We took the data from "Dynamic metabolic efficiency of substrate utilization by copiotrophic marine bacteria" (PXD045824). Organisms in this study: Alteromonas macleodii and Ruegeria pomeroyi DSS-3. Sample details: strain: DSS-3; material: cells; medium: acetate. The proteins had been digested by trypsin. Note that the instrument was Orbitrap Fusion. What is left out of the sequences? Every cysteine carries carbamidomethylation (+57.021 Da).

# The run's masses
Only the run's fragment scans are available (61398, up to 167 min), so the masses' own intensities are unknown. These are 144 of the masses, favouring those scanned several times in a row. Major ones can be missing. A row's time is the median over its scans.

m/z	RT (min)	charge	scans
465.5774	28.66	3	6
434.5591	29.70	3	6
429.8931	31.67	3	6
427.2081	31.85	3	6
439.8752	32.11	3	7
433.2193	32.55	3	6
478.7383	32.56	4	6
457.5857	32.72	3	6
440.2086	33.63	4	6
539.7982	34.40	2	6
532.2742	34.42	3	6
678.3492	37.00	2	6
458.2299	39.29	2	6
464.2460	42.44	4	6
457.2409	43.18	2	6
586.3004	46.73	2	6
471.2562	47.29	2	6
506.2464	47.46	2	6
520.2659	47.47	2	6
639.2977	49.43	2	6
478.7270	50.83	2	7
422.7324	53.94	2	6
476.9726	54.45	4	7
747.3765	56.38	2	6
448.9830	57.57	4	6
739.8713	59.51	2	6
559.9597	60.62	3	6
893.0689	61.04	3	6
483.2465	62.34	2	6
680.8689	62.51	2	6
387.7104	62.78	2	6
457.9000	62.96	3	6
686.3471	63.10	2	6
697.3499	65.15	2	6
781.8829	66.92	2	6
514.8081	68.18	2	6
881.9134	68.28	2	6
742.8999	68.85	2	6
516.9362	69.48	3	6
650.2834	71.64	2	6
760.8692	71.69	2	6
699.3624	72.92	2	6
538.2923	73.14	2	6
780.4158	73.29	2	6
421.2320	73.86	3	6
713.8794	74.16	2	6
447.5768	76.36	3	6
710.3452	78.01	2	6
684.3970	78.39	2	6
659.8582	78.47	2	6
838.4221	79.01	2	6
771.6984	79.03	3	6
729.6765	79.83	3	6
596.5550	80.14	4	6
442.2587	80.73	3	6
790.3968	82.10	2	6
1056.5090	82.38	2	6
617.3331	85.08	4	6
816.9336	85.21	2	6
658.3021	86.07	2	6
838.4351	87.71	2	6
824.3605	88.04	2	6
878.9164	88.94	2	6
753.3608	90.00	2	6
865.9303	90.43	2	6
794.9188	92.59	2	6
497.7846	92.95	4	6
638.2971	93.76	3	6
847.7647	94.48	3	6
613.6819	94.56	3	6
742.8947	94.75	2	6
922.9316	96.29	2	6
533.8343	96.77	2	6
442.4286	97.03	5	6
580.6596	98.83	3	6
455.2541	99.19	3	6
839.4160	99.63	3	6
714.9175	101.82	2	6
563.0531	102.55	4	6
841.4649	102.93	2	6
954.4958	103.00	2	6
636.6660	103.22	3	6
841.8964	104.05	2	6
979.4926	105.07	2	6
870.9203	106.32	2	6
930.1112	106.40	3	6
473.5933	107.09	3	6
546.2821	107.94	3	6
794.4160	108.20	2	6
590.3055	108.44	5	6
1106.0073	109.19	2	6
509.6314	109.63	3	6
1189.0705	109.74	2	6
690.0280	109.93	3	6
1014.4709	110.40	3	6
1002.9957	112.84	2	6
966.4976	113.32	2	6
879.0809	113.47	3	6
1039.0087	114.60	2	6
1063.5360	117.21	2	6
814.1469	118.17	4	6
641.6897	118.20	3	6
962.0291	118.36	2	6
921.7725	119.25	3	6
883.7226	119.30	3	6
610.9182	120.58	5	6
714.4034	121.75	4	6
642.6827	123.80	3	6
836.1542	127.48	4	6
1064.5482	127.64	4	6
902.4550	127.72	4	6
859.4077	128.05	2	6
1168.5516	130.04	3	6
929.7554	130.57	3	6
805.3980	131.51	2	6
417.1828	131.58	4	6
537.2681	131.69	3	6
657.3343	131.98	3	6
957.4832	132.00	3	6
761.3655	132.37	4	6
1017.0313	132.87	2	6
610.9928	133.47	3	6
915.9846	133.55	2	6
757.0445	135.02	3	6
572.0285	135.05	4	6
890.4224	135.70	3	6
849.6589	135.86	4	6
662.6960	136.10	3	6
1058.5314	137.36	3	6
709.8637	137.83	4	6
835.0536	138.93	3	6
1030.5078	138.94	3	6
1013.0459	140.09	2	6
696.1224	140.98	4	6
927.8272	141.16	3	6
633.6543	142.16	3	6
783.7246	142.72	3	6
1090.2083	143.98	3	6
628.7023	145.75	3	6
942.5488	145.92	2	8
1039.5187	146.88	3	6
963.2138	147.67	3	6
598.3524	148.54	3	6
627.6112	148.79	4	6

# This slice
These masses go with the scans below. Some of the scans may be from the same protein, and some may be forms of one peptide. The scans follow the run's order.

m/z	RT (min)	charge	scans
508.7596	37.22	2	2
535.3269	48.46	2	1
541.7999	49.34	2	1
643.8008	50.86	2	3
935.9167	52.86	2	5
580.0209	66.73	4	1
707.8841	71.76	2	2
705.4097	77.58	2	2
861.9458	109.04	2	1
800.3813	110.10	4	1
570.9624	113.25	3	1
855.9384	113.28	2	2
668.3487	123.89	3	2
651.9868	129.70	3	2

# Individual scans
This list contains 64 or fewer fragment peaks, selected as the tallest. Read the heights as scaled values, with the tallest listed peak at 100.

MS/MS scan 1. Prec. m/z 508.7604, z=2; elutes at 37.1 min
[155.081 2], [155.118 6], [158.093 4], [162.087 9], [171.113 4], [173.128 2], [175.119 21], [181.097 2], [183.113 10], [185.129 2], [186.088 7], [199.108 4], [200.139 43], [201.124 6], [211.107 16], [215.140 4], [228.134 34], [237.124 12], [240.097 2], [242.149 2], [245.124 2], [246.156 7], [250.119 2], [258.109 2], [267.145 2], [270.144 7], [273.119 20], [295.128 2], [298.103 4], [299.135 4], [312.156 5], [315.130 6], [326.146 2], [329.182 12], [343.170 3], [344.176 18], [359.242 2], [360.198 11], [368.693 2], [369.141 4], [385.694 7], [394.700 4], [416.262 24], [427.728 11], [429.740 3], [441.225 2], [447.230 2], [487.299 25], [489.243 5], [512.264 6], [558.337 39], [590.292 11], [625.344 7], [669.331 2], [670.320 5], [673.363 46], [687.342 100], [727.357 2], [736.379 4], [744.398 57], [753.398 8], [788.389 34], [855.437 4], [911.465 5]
Assignments:
| m/z | ion |
|---|---|
| 175.12 | y1 +R |
| 246.16 | y2 +A |
| 359.24 | y3 +I |
| 416.26 | y4 +G |
| 487.30 | y5 +A |
| 558.34 | y6 +A |
| 673.36 | y7 +D |
| 744.40 | y8 +A |
| 273.12 | b3 +SGQ |
| 158.09 | y1-NH3 |
| 855.44 | y9-NH3 |
| 427.73 | y9-H2O(2+) |
| 911.47 | y10-H2O |
| 326.15 | b4-H2O |
| 245.12 | a3 |
| 242.15 | int. AGI |
| 258.11 | int. ADA |
| 315.13 | int. QAD |
First choice: SGQADAAGIAR
ID confidence: 99%
Looks chimeric with: NLTPTEQGR, charge 2, m/z 508.26; its peaks: b2 228.13, b3 329.18, y3 360.20, y4 489.24, y5 590.29, y6 687.34, y7 788.39

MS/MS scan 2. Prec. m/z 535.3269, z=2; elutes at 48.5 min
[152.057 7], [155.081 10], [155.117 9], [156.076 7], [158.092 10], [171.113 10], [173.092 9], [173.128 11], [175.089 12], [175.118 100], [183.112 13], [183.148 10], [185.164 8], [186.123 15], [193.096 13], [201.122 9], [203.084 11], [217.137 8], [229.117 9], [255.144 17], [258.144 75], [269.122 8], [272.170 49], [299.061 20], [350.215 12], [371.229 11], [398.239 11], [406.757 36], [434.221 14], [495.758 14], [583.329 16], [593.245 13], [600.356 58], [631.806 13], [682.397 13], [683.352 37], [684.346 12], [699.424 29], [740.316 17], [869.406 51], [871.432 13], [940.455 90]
Assignments:
| m/z | ion |
|---|---|
| 175.12 | y1 +R |
| 272.17 | y2 +P |
| 600.36 | y5 +ATR |
| 699.42 | y6 +V |
| 350.22 | y6(2+) |
| 406.76 | y7(2+) +I |
| 258.14 | b3 +SGI |
| 371.23 | b4 +I |
| 158.09 | y1-NH3 |
| 255.14 | y2-NH3 |
| 583.33 | y5-NH3 |
| 682.40 | y6-NH3 |
| 155.08 | int. AT-H2O |
| 171.11 | int. GI |
| 173.09 | int. AT |
First choice: SGIIVATRPR
ID confidence: 99%

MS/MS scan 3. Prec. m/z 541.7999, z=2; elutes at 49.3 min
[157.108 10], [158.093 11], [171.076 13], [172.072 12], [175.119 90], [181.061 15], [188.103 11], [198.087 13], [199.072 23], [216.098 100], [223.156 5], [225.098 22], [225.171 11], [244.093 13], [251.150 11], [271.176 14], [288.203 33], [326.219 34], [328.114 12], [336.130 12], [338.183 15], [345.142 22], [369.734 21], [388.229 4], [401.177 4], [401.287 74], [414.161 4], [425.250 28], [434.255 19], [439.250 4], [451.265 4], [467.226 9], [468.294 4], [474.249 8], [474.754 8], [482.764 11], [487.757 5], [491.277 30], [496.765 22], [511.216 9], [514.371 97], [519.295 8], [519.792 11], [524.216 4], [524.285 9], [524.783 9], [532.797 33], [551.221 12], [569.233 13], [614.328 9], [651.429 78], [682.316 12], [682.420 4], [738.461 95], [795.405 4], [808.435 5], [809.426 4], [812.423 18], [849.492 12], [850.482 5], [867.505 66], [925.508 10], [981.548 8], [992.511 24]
Assignments:
| m/z | ion |
|---|---|
| 175.12 | y1 +R |
| 288.20 | y2 +L |
| 401.29 | y3 +I |
| 514.37 | y4 +I |
| 651.43 | y5 +H |
| 326.22 | y5(2+) |
| 738.46 | y6 +S |
| 369.73 | y6(2+) |
| 867.51 | y7 +E |
| 434.26 | y7(2+) |
| 981.55 | y8 +N |
| 491.28 | y8(2+) |
| 216.10 | b2 +TN |
| 345.14 | b3 +E |
| 569.23 | b5 +SH |
| 682.32 | b6 +I |
| 795.41 | b7 +I |
| 157.11 | y1-H2O |
| 158.09 | y1-NH3 |
| 271.18 | y2-NH3 |
| 849.49 | y7-H2O |
| 850.48 | y7-NH3 |
| 425.25 | y7-H2O(2+) |
| 482.76 | y8-NH3(2+) |
| 198.09 | b2-H2O |
| 199.07 | b2-NH3 |
| 328.11 | b3-NH3 |
| 414.16 | b4-H2O |
| 551.22 | b5-H2O |
| 188.10 | a2 |
| 532.80 | parent-H2O(2+) |
| 223.16 | int. HI-CO |
| 225.10 | int. SH |
| 244.09 | int. NE |
| 251.15 | int. HI |
| 338.18 | int. SHI |
| 451.27 | int. SHII |
| 467.23 | int. ESHI |
First choice: TNESHIILR
ID confidence: 99%

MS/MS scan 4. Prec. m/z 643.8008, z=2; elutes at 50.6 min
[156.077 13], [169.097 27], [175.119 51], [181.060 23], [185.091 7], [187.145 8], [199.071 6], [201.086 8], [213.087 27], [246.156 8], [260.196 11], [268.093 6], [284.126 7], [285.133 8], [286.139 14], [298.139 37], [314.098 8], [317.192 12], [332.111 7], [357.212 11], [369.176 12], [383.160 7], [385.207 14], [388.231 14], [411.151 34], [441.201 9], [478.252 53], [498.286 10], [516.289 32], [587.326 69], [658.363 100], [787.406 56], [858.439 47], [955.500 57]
Assignments:
| m/z | ion |
|---|---|
| 175.12 | y1 +R |
| 246.16 | y2 +A |
| 317.19 | y3 +A |
| 388.23 | y4 +A |
| 516.29 | y5 +Q |
| 587.33 | y6 +A |
| 658.36 | y7 +A |
| 787.41 | y8 +E |
| 858.44 | y9 +A |
| 955.50 | y10 +P |
| 478.25 | y10(2+) |
| 332.11 | b3 +ESD |
| 199.07 | b2-H2O |
| 314.10 | b3-H2O |
| 411.15 | b4-H2O |
| 169.10 | int. PA |
| 185.09 | int. DP-CO |
| 201.09 | int. AE |
| 213.09 | int. DP |
| 284.13 | int. DPA |
| 298.14 | int. PAE |
| 369.18 | int. PAEA |
First choice: ESDPAEAAQAAAR
ID confidence: 99%

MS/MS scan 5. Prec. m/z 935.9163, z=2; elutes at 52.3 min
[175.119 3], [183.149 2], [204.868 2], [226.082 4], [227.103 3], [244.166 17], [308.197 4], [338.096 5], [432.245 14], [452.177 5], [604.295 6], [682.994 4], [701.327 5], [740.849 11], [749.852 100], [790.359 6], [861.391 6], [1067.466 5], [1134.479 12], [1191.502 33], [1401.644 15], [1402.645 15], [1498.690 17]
Assignments:
| m/z | ion |
|---|---|
| 244.17 | y2 +PK |
| 432.25 | y4 +TS |
| 604.30 | y6 +GD |
| 790.36 | y8 +GE |
| 861.39 | y9 +A |
| 1134.48 | y12 +GSE |
| 1191.50 | y13 +G |
| 1401.64 | y15 +PL |
| 701.33 | y15(2+) |
| 1498.69 | y16 +P |
| 749.85 | y16(2+) |
| 740.85 | y16-H2O(2+) |
| 226.08 | b2-H2O |
| 452.18 | b4-H2O |
| 227.10 | int. EP |
| 308.20 | int. PPL |
| 1402.65 | y15 M+1 |
First choice: ENEPPLGGSEAGEGDTSPK
ID confidence: 99%

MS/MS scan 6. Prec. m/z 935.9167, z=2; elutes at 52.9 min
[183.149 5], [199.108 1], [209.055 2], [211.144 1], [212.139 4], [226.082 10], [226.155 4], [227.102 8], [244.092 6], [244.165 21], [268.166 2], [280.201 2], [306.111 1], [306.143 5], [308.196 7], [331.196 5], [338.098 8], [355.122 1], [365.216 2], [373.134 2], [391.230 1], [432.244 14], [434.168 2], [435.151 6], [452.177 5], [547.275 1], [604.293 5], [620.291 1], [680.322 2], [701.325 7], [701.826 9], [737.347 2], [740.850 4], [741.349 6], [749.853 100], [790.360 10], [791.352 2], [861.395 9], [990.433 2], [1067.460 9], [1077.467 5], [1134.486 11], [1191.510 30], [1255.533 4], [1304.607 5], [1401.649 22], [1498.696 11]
The same precursor as scan 5. Shared peaks include scan 5's y8, y9, y12, y13, y15, y15(2+), y16 and y16(2+).
Assignments:
| m/z | ion |
|---|---|
| 244.17 | y2 +PK |
| 331.20 | y3 +S |
| 432.24 | y4 +T |
| 547.28 | y5 +D |
| 604.29 | y6 +G |
| 790.36 | y8 +GE |
| 861.40 | y9 +A |
| 990.43 | y10 +E |
| 1077.47 | y11 +S |
| 1134.49 | y12 +G |
| 1191.51 | y13 +G |
| 1304.61 | y14 +L |
| 1401.65 | y15 +P |
| 701.33 | y15(2+) |
| 1498.70 | y16 +P |
| 749.85 | y16(2+) |
| 244.09 | b2 +EN |
| 373.13 | b3 +E |
| 680.32 | b6 +PPL |
| 737.35 | b7 +G |
| 226.16 | y2-H2O |
| 740.85 | y16-H2O(2+) |
| 741.35 | y16-NH3(2+) |
| 226.08 | b2-H2O |
| 355.12 | b3-H2O |
| 452.18 | b4-H2O |
| 183.15 | int. PL-CO |
| 199.11 | int. EP-CO |
| 211.14 | int. PL |
| 227.10 | int. EP |
| 268.17 | int. PLG |
| 308.20 | int. PPL |
| 365.22 | int. PPLG |
| 701.83 | y15(2+) M+1 |
First choice: ENEPPLGGSEAGEGDTSPK
ID confidence: 99%

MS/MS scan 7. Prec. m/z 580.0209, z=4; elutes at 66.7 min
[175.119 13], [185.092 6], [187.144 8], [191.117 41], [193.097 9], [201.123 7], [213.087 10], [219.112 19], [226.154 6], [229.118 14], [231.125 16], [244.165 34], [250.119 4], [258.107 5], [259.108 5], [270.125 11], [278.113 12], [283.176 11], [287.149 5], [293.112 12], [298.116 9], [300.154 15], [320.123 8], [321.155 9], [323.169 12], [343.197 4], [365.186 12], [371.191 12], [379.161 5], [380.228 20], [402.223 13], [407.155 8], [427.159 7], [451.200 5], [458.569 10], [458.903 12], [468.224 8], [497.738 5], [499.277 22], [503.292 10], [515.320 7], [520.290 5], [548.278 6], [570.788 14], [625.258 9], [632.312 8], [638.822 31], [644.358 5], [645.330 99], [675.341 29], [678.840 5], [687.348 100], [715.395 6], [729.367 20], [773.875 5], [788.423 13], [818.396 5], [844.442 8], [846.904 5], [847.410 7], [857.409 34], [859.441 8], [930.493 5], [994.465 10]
Assignments:
| m/z | ion |
|---|---|
| 175.12 | y1 +R |
| 231.13 | y4(2+) +GQT |
| 548.28 | y5 +S |
| 645.33 | y6 +P |
| 323.17 | y6(2+) |
| 857.41 | y8 +PD |
| 994.47 | y9 +H |
| 497.74 | y9(2+) |
| 638.82 | y12(2+) +PGK |
| 687.35 | y13(2+) +P |
| 458.57 | y13(3+) |
| 846.90 | y16(2+) +FGD |
| 219.11 | b2 +FA |
| 625.26 | b6 |
| 678.84 | y13-NH3(2+) |
| 191.12 | a2 |
| 185.09 | int. PS |
| 213.09 | int. DP |
| 278.11 | int. GGY |
| 283.18 | int. PGK |
| 293.11 | int. YE |
| 320.12 | int. FGD |
| 380.23 | int. PPGK |
| 407.16 | int. GGYE |
| 632.31 | int. PGKHPD |
| 458.90 | y13(3+) M+1 |
| 847.41 | y16(2+) M+1 |
First choice: FAGGYEFGDPPGKHPDPSGQTR
ID confidence: 90%

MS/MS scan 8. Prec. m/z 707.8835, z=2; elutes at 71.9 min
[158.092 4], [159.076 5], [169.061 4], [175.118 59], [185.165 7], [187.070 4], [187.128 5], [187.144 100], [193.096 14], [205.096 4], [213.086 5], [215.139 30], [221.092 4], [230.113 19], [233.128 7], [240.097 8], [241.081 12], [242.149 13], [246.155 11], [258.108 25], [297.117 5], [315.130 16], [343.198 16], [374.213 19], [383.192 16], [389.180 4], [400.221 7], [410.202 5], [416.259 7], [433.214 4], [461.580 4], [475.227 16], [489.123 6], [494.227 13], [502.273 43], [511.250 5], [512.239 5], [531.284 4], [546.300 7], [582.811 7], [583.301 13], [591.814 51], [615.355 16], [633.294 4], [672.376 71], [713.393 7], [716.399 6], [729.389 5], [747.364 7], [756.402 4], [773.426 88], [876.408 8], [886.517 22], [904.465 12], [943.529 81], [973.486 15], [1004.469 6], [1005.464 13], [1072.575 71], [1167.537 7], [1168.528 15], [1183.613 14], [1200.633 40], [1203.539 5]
Assignments:
| m/z | ion |
|---|---|
| 175.12 | y1 +R |
| 246.16 | y2 +A |
| 374.21 | y3 +Q |
| 502.27 | y4 +Q |
| 615.36 | y5 +I |
| 672.38 | y6 +G |
| 773.43 | y7 +T |
| 886.52 | y8 +L |
| 943.53 | y9 +G |
| 1072.58 | y10 +E |
| 1200.63 | y11 +Q |
| 215.14 | b2 +TL |
| 343.20 | b3 +Q |
| 158.09 | y1-NH3 |
| 756.40 | y7-NH3 |
| 1183.61 | y11-NH3 |
| 591.81 | y11-H2O(2+) |
| 511.25 | b5-H2O |
| 512.24 | b5-NH3 |
| 187.14 | a2 |
| 159.08 | int. TG |
| 169.06 | int. EG-H2O |
| 187.07 | int. EG |
| 230.11 | int. QE-CO |
| 240.10 | int. QE-H2O |
| 242.15 | int. LQ |
| 258.11 | int. QE |
| 297.12 | int. QEG-H2O |
| 315.13 | int. QEG |
| 400.22 | int. TGIQ |
First choice: TLQEGLTGIQQAR
ID confidence: 99%
Looks chimeric with: GYDSSGMAVLSNGR, charge 2, m/z 707.32; its peaks: b2 221.09, y4 433.21, y5 546.30, y7 716.40, y9 904.47

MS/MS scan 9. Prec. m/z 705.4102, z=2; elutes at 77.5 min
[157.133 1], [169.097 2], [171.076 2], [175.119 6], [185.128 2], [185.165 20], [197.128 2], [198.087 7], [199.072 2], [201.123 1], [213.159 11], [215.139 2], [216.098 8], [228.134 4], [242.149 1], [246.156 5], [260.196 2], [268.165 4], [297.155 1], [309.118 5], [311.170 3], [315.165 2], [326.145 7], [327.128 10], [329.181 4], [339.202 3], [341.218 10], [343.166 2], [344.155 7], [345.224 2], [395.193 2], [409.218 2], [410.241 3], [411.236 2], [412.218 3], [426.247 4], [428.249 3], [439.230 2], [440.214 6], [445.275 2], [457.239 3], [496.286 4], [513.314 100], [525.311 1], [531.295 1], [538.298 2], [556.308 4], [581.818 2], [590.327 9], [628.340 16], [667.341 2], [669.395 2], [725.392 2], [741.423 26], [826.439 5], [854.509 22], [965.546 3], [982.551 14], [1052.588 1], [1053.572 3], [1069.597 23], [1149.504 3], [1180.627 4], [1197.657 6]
Assignments:
| m/z | ion |
|---|---|
| 175.12 | y1 +R |
| 246.16 | y2 +A |
| 345.22 | y3 +V |
| 513.31 | y5 +PA |
| 628.34 | y6 +D |
| 741.42 | y7 +I |
| 854.51 | y8 +I |
| 1069.60 | y10 +SQ |
| 1197.66 | y11 +Q |
| 213.16 | b2 +LV |
| 341.22 | b3 +Q |
| 428.25 | b4 +S |
| 556.31 | b5 +Q |
| 669.40 | b6 +I |
| 496.29 | y5-NH3 |
| 965.55 | y9-NH3 |
| 1180.63 | y11-NH3 |
| 590.33 | y11-H2O(2+) |
| 410.24 | b4-H2O |
| 538.30 | b5-H2O |
| 185.17 | a2 |
| 169.10 | int. PA |
| 198.09 | int. QS-H2O |
| 216.10 | int. QS |
| 228.13 | int. VQ |
| 242.15 | int. QI |
| 268.17 | int. PAV |
| 297.16 | int. VQS-H2O |
| 311.17 | int. SQI-H2O |
| 315.17 | int. VQS |
| 326.15 | int. QSQ-H2O |
| 329.18 | int. SQI |
| 339.20 | int. PAVA |
| 344.16 | int. QSQ |
| 457.24 | int. QSQI |
First choice: LVQSQIIDPAVAR
ID confidence: 99%

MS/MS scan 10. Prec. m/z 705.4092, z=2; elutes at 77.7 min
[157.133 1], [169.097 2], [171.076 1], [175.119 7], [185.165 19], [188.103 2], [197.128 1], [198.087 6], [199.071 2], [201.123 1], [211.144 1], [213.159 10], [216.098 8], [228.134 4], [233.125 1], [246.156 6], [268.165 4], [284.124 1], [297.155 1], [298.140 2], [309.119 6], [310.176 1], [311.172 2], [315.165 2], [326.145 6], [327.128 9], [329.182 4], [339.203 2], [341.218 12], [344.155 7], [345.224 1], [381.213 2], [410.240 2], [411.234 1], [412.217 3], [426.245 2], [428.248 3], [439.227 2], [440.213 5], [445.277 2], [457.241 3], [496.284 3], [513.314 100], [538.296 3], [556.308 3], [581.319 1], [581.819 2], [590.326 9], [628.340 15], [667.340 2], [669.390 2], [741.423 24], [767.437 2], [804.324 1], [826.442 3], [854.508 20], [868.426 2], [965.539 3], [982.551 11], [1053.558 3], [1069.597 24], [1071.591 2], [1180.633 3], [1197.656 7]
The same precursor as scan 9 and at about the same time. Shared peaks include that scan's y2, y3, y5, y6, y7, y8, y10 and y11.
Assignments:
| m/z | ion |
|---|---|
| 175.12 | y1 +R |
| 246.16 | y2 +A |
| 345.22 | y3 +V |
| 513.31 | y5 +PA |
| 628.34 | y6 +D |
| 741.42 | y7 +I |
| 854.51 | y8 +I |
| 1069.60 | y10 +SQ |
| 1197.66 | y11 +Q |
| 213.16 | b2 +LV |
| 341.22 | b3 +Q |
| 428.25 | b4 +S |
| 556.31 | b5 +Q |
| 669.39 | b6 +I |
| 496.28 | y5-NH3 |
| 965.54 | y9-NH3 |
| 1180.63 | y11-NH3 |
| 590.33 | y11-H2O(2+) |
| 410.24 | b4-H2O |
| 538.30 | b5-H2O |
| 185.17 | a2 |
| 169.10 | int. PA |
| 188.10 | int. QS-CO |
| 198.09 | int. QS-H2O |
| 216.10 | int. QS |
| 228.13 | int. VQ |
| 268.17 | int. PAV |
| 284.12 | int. DPA |
| 297.16 | int. VQS-H2O |
| 311.17 | int. SQI-H2O |
| 315.17 | int. VQS |
| 326.15 | int. QSQ-H2O |
| 329.18 | int. SQI |
| 339.20 | int. PAVA |
| 344.16 | int. QSQ |
| 457.24 | int. QSQI |
First choice: LVQSQIIDPAVAR
ID confidence: 99%

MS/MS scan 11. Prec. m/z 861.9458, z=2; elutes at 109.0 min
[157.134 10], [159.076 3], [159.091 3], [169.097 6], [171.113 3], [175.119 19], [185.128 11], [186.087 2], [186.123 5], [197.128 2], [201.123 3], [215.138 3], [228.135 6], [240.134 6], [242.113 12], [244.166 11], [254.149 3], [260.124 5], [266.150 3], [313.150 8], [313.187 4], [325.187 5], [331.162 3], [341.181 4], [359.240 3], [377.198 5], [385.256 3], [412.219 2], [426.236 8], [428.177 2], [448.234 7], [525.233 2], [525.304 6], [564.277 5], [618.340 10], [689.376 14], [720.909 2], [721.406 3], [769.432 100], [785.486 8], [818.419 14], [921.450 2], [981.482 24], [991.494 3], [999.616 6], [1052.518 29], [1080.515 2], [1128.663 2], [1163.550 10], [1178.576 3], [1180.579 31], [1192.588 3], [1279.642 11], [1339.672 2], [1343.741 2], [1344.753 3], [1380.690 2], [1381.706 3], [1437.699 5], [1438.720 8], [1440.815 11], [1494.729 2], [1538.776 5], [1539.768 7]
Assignments:
| m/z | ion |
|---|---|
| 175.12 | y1 +R |
| 377.20 | y3 +AM |
| 448.23 | y4 +A |
| 618.34 | y6 +GL |
| 689.38 | y7 +A |
| 818.42 | y8 +E |
| 981.48 | y9 +Y |
| 1052.52 | y10 +A |
| 1180.58 | y11 +Q |
| 1279.64 | y12 +V |
| 1380.69 | y13 +T |
| 1538.78 | y15 +TG |
| 185.13 | b2 +AL |
| 1163.55 | y11-NH3 |
| 325.19 | b4-H2O |
| 426.24 | b5-H2O |
| 525.30 | b6-H2O |
| 157.13 | a2 |
| 159.08 | int. TG |
| 171.11 | int. GL |
| 197.13 | int. LT-H2O |
| 201.12 | int. TV |
| 215.14 | int. LT |
| 228.14 | int. VQ |
| 242.11 | int. TGT-H2O |
| 260.12 | int. TGT |
| 313.19 | int. AGLA |
| 1381.71 | y13 M+1 |
| 1539.77 | y15 M+1 |
First choice: ALTGTVQAYEAGLAAMR
ID confidence: 99%
Looks chimeric with: GKPPSQETIAIIEALR, charge 2, m/z 861.99; its peaks: b2 186.12, y3 359.24, y7 785.49, y9 999.62, y10 1128.66

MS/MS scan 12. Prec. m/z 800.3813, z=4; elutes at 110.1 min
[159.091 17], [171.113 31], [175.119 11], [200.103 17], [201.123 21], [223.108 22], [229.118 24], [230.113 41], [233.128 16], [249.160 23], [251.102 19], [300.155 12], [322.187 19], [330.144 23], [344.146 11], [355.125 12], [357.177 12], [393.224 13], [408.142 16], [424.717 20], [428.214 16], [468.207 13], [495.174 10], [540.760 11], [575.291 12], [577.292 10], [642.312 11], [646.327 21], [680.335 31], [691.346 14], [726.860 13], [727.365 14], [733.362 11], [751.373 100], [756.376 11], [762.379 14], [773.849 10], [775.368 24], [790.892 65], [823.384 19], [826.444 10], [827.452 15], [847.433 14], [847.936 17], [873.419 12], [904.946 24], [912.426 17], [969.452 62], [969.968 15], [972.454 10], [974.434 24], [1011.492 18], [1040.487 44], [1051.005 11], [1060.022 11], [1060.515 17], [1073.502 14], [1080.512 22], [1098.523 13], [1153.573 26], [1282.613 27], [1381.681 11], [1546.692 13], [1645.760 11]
Assignments:
| m/z | ion |
|---|---|
| 175.12 | y1 +R |
| 575.29 | y6 |
| 646.33 | y7 +A |
| 775.37 | y8 +E |
| 912.43 | y9 +H |
| 969.45 | y10 +G |
| 1040.49 | y11 +A |
| 1153.57 | y12 +L |
| 577.29 | y12(2+) |
| 1282.61 | y13 +E |
| 428.21 | y13(3+) |
| 1381.68 | y14 +V |
| 691.35 | y14(2+) |
| 726.86 | y15(2+) +A |
| 762.38 | y16(2+) +A |
| 790.89 | y17(2+) +G |
| 847.43 | y18(2+) +I |
| 904.95 | y19(2+) +D |
| 1051.01 | y21(2+) +YE |
| 322.19 | b3 +ALH |
| 393.22 | b4 +A |
| 680.34 | b7 +TAD |
| 751.37 | b8 +A |
| 424.72 | b9(2+) +P |
| 1011.49 | b10 +Y |
| 1098.52 | b11 +S |
| 733.36 | b8-H2O |
| 1080.51 | b11-H2O |
| 540.76 | b11-H2O(2+) |
| 200.10 | int. GAA |
| 201.12 | int. DI-CO |
| 223.11 | int. YS-CO |
| 229.12 | int. DI |
| 230.11 | int. ASA |
| 251.10 | int. YS |
| 408.14 | int. YED |
| 495.17 | int. SYED |
| 727.37 | y15(2+) M+1 |
| 847.94 | y18(2+) M+1 |
First choice: ALHATADAPYSYEDIGAAVELAGHEASAGGQR
ID confidence: 99%
Looks chimeric with: AVEGADLVVADTWVSMHDAQSAK, charge 3, m/z 800.72; its peaks: b2 171.11, b3 300.16, b4 357.18, y9 974.43, y10 1073.50, y14 1546.69, y15 1645.76

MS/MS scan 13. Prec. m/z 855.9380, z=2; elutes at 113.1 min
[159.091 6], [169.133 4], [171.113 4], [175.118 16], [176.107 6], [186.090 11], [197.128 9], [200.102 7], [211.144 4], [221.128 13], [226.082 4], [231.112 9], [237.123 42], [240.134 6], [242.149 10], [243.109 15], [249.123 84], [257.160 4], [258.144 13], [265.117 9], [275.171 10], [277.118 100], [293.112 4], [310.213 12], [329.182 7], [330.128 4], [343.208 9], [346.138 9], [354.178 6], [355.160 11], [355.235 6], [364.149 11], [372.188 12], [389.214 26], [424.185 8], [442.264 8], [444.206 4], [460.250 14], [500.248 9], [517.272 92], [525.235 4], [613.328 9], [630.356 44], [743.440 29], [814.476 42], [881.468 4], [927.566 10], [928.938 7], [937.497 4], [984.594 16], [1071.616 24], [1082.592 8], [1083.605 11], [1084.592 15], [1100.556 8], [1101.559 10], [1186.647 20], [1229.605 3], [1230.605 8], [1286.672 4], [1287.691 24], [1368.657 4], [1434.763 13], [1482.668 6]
Assignments:
| m/z | ion |
|---|---|
| 275.17 | y2 +QK |
| 389.21 | y3 +N |
| 460.25 | y4 +A |
| 517.27 | y5 +G |
| 630.36 | y6 +I |
| 743.44 | y7 +L |
| 814.48 | y8 +A |
| 927.57 | y9 +L |
| 984.59 | y10 +G |
| 1071.62 | y11 +S |
| 1186.65 | y12 +D |
| 1287.69 | y13 +T |
| 1434.76 | y14 +F |
| 277.12 | b2 +FE |
| 424.19 | b3 +F |
| 525.24 | b4 +T |
| 257.16 | y2-H2O |
| 258.14 | y2-NH3 |
| 372.19 | y3-NH3 |
| 500.25 | y5-NH3 |
| 613.33 | y6-NH3 |
| 249.12 | a2 |
| 171.11 | int. GL |
| 242.15 | int. GLA |
| 243.11 | int. NQ |
| 329.18 | int. SGLA |
| 346.14 | int. FTD-H2O |
| 355.24 | int. GLAL |
| 364.15 | int. FTD |
First choice: FEFTDSGLALIGANQK
ID confidence: 99%

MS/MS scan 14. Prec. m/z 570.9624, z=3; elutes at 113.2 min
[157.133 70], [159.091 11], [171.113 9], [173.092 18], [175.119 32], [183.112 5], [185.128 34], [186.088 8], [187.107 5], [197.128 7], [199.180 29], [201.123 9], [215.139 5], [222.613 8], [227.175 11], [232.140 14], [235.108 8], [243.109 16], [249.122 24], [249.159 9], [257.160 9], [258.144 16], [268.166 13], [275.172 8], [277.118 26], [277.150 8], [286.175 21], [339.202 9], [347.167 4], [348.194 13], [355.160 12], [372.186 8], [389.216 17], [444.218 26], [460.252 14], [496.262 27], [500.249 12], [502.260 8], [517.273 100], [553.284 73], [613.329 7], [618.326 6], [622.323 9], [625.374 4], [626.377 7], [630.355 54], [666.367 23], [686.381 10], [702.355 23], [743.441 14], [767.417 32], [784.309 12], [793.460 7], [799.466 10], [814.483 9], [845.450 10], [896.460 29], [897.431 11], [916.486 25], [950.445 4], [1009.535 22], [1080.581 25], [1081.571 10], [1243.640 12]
The same neutral mass as scan 13, in a different charge state and at about the same time. Recurring here: that scan's b2, y2, y3, y4, y5, y6, y7 and y8.
Assignments:
| m/z | ion |
|---|---|
| 275.17 | y2 +QK |
| 389.22 | y3 +N |
| 460.25 | y4 +A |
| 517.27 | y5 +G |
| 630.36 | y6 +I |
| 743.44 | y7 +L |
| 814.48 | y8 +A |
| 277.12 | b2 +FE |
| 784.31 | b7 |
| 257.16 | y2-H2O |
| 258.14 | y2-NH3 |
| 372.19 | y3-NH3 |
| 500.25 | y5-NH3 |
| 613.33 | y6-NH3 |
| 249.12 | a2 |
| 243.11 | int. GAN |
First choice: FEFTDSGLALIGANQK
ID confidence: 99%
Looks chimeric with: ALTALYALETLGPSHR, charge 3, m/z 571.65; its peaks: y1 175.12, b2 185.13, b3 286.18, y4 496.26, y5 553.28, y6 666.37, y7 767.42, y8 896.46, y10 1080.58, y11 1243.64

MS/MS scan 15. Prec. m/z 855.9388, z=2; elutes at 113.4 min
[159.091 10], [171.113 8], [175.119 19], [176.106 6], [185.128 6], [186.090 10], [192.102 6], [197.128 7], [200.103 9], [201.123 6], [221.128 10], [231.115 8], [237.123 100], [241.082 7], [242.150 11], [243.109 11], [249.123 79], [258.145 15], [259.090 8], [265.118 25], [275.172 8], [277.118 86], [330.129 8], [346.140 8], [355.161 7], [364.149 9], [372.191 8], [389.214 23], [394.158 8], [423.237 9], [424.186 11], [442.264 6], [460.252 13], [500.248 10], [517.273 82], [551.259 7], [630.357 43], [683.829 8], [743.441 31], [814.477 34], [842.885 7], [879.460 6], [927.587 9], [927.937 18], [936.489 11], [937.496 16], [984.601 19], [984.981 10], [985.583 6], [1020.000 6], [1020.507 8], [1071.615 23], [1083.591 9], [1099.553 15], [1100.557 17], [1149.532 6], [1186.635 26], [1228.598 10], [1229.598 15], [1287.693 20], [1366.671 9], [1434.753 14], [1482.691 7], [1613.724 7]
Same precursor as scan 13 and at about the same time. The peaks in common include that scan's y5, y6, y7, y8, y11, y12, y13 and y14.
Assignments:
| m/z | ion |
|---|---|
| 275.17 | y2 +QK |
| 389.21 | y3 +N |
| 460.25 | y4 +A |
| 517.27 | y5 +G |
| 630.36 | y6 +I |
| 743.44 | y7 +L |
| 814.48 | y8 +A |
| 1071.62 | y11 +SGL |
| 1186.64 | y12 +D |
| 1287.69 | y13 +T |
| 1434.75 | y14 +F |
| 277.12 | b2 +FE |
| 424.19 | b3 +F |
| 258.15 | y2-NH3 |
| 372.19 | y3-NH3 |
| 500.25 | y5-NH3 |
| 249.12 | a2 |
| 171.11 | int. GL |
| 185.13 | int. LA |
| 242.15 | int. GLA |
| 243.11 | int. NQ |
| 346.14 | int. FTD-H2O |
| 364.15 | int. FTD |
First choice: FEFTDSGLALIGANQK
ID confidence: 99%

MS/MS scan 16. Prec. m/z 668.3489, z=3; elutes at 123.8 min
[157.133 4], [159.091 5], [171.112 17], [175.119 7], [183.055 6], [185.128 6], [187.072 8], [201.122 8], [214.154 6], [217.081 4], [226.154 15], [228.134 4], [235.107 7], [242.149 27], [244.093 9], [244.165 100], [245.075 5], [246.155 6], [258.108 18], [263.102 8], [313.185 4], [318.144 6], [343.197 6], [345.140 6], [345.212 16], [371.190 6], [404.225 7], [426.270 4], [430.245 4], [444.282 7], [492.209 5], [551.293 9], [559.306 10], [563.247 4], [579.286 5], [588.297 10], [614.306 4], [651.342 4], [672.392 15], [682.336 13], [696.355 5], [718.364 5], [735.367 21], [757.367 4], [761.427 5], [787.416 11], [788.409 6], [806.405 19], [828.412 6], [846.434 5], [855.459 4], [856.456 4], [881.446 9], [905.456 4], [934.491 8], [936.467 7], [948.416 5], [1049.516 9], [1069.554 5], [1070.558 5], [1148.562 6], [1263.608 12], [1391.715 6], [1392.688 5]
Assignments:
| m/z | ion |
|---|---|
| 244.17 | y2 +PK |
| 345.21 | y3 +T |
| 444.28 | y4 +V |
| 559.31 | y5 +D |
| 672.39 | y6 +L |
| 787.42 | y7 +D |
| 934.49 | y8 +F |
| 1049.52 | y9 +D |
| 1148.56 | y10 +V |
| 1263.61 | y11 +D |
| 1391.72 | y12 +K |
| 696.36 | y12(2+) |
| 788.41 | y14(2+) +AL |
| 881.45 | y16(2+) +AD |
| 242.15 | b3 +AGI |
| 313.19 | b4 +A |
| 855.46 | b9 |
| 1069.55 | b11 +VD |
| 226.15 | y2-H2O |
| 426.27 | y4-H2O |
| 214.15 | a3 |
| 157.13 | int. IA-CO |
| 171.11 | int. GI |
| 185.13 | int. IA |
| 187.07 | int. AD |
| 201.12 | int. VT |
| 235.11 | int. DF-CO |
| 258.11 | int. ADA |
| 263.10 | int. DF |
| 343.20 | int. KDV |
| 371.19 | int. IADA |
| 856.46 | b9 M+1 |
| 1070.56 | b11 M+1 |
First choice: AGIADALKDVDFDLDVTPK
ID confidence: 99%

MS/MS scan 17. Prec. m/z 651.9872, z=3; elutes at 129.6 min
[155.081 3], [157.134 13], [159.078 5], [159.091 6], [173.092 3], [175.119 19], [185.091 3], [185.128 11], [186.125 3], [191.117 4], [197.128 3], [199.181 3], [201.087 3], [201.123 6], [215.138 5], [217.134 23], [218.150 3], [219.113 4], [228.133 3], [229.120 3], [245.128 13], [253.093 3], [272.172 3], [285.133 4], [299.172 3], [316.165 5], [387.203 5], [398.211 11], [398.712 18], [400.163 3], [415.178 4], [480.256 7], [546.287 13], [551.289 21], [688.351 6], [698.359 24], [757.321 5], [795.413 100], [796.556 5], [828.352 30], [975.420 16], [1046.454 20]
Assignments:
| m/z | ion |
|---|---|
| 175.12 | y1 +R |
| 480.26 | y4 +AFS |
| 551.29 | y5 +A |
| 698.36 | y6 +F |
| 795.41 | y7 +P |
| 398.21 | y7(2+) |
| 285.13 | b2 +FH |
| 400.16 | b3 +D |
| 757.32 | b6 +EVE |
| 828.35 | b7 +A |
| 975.42 | b8 +F |
| 1046.45 | b9 +A |
| 245.13 | y2-NH3 |
| 157.13 | int. AL-CO |
| 173.09 | int. EA-CO |
| 185.13 | int. AL |
| 191.12 | int. AF-CO |
| 201.09 | int. EA |
| 201.12 | int. EV-CO |
| 219.11 | int. AF |
| 229.12 | int. EV |
| 253.09 | int. HD |
| 316.17 | int. PFA |
| 387.20 | int. PFAA |
First choice: FHDEVEAFALPFAAFSR
ID confidence: 99%

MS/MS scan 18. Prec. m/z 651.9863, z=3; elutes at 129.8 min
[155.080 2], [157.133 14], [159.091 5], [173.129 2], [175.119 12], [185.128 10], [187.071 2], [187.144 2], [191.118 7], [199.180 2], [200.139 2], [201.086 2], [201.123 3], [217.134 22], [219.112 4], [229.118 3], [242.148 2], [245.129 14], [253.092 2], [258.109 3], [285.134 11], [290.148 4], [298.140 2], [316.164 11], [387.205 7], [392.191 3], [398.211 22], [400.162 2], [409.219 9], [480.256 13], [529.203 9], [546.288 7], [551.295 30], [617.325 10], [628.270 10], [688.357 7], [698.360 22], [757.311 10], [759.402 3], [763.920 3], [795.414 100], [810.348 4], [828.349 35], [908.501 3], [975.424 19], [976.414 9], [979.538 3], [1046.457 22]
Same precursor as scan 17 and at about the same time. Shared peaks include scan 17's b8, b9, y1, y4, y5, y6, y7 and y7(2+).
Assignments:
| m/z | ion |
|---|---|
| 175.12 | y1 +R |
| 409.22 | y3 +FS |
| 480.26 | y4 +A |
| 551.30 | y5 +A |
| 698.36 | y6 +F |
| 795.41 | y7 +P |
| 398.21 | y7(2+) |
| 908.50 | y8 +L |
| 979.54 | y9 +A |
| 285.13 | b2 +FH |
| 400.16 | b3 +D |
| 529.20 | b4 +E |
| 628.27 | b5 +V |
| 757.31 | b6 +E |
| 828.35 | b7 +A |
| 975.42 | b8 +F |
| 1046.46 | b9 +A |
| 392.19 | y3-NH3 |
| 810.35 | b7-H2O |
| 157.13 | int. AL-CO |
| 185.13 | int. AL |
| 191.12 | int. AF-CO |
| 201.09 | int. EA |
| 201.12 | int. EV-CO |
| 217.13 | int. PF-CO |
| 219.11 | int. AF |
| 229.12 | int. EV |
| 245.13 | int. PF |
| 253.09 | int. HD |
| 290.15 | int. AFA |
| 316.16 | int. PFA |
| 387.21 | int. PFAA |
First choice: FHDEVEAFALPFAAFSR
ID confidence: 99%

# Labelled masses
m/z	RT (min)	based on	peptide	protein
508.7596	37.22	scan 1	SGQADAAGIAR	Peptidase M23 domain-containing protein (Q5LLW0)
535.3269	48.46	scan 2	SGIIVATRPR	Peptidase M23 domain-containing protein (Q5LLW0)
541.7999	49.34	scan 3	TNESHIILR	Uncharacterized protein (V5UYD9)
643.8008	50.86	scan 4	ESDPAEAAQAAAR	Peptidase M23 domain-containing protein (Q5LLW0)
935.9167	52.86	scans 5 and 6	ENEPPLGGSEAGEGDTSPK	Uncharacterized protein (V5UYD9)
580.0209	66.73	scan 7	FAGGYEFGDPPGKHPDPSGQTR	Uncharacterized protein (V5UYD9)
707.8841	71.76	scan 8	TLQEGLTGIQQAR	Peptidase M23 domain-containing protein (Q5LLW0)
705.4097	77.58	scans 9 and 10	LVQSQIIDPAVAR	Transcriptional regulator, LysR family (Q5LUS3)
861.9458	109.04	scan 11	ALTGTVQAYEAGLAAMR	Peptidase M23 domain-containing protein (Q5LLW0)
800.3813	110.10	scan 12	ALHATADAPYSYEDIGAAVELAGHEASAGGQR	Uncharacterized protein (V5UYD9)
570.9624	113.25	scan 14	FEFTDSGLALIGANQK	Uncharacterized protein (V5UYD9)
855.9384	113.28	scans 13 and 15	FEFTDSGLALIGANQK	Uncharacterized protein (V5UYD9)
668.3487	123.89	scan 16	AGIADALKDVDFDLDVTPK	Uncharacterized protein (V5UYD9)
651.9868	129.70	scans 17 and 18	FHDEVEAFALPFAAFSR	Transcriptional regulator, LysR family (Q5LUS3)

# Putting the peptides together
- Scans 1, 2, 4, 8 and 11: 5 peptides of Peptidase M23 domain-containing protein (SPO3811, Q5LLW0). These scans cover residues 21-33, 54-70, 163-175 and 250-270 of its 378 residues.
- Scans 3, 5, 6, 7, 12, 13, 14, 15 and 16: 6 peptides of Uncharacterized protein (SPO0628a, V5UYD9). These scans cover residues 2-10, 53-71, 84-115 and 135-191 of its 198 residues.
- Scans 9, 10, 17 and 18: 2 peptides of Transcriptional regulator, LysR family (SPO0980, Q5LUS3). These scans cover residues 253-269 and 294-306 of its 319 residues.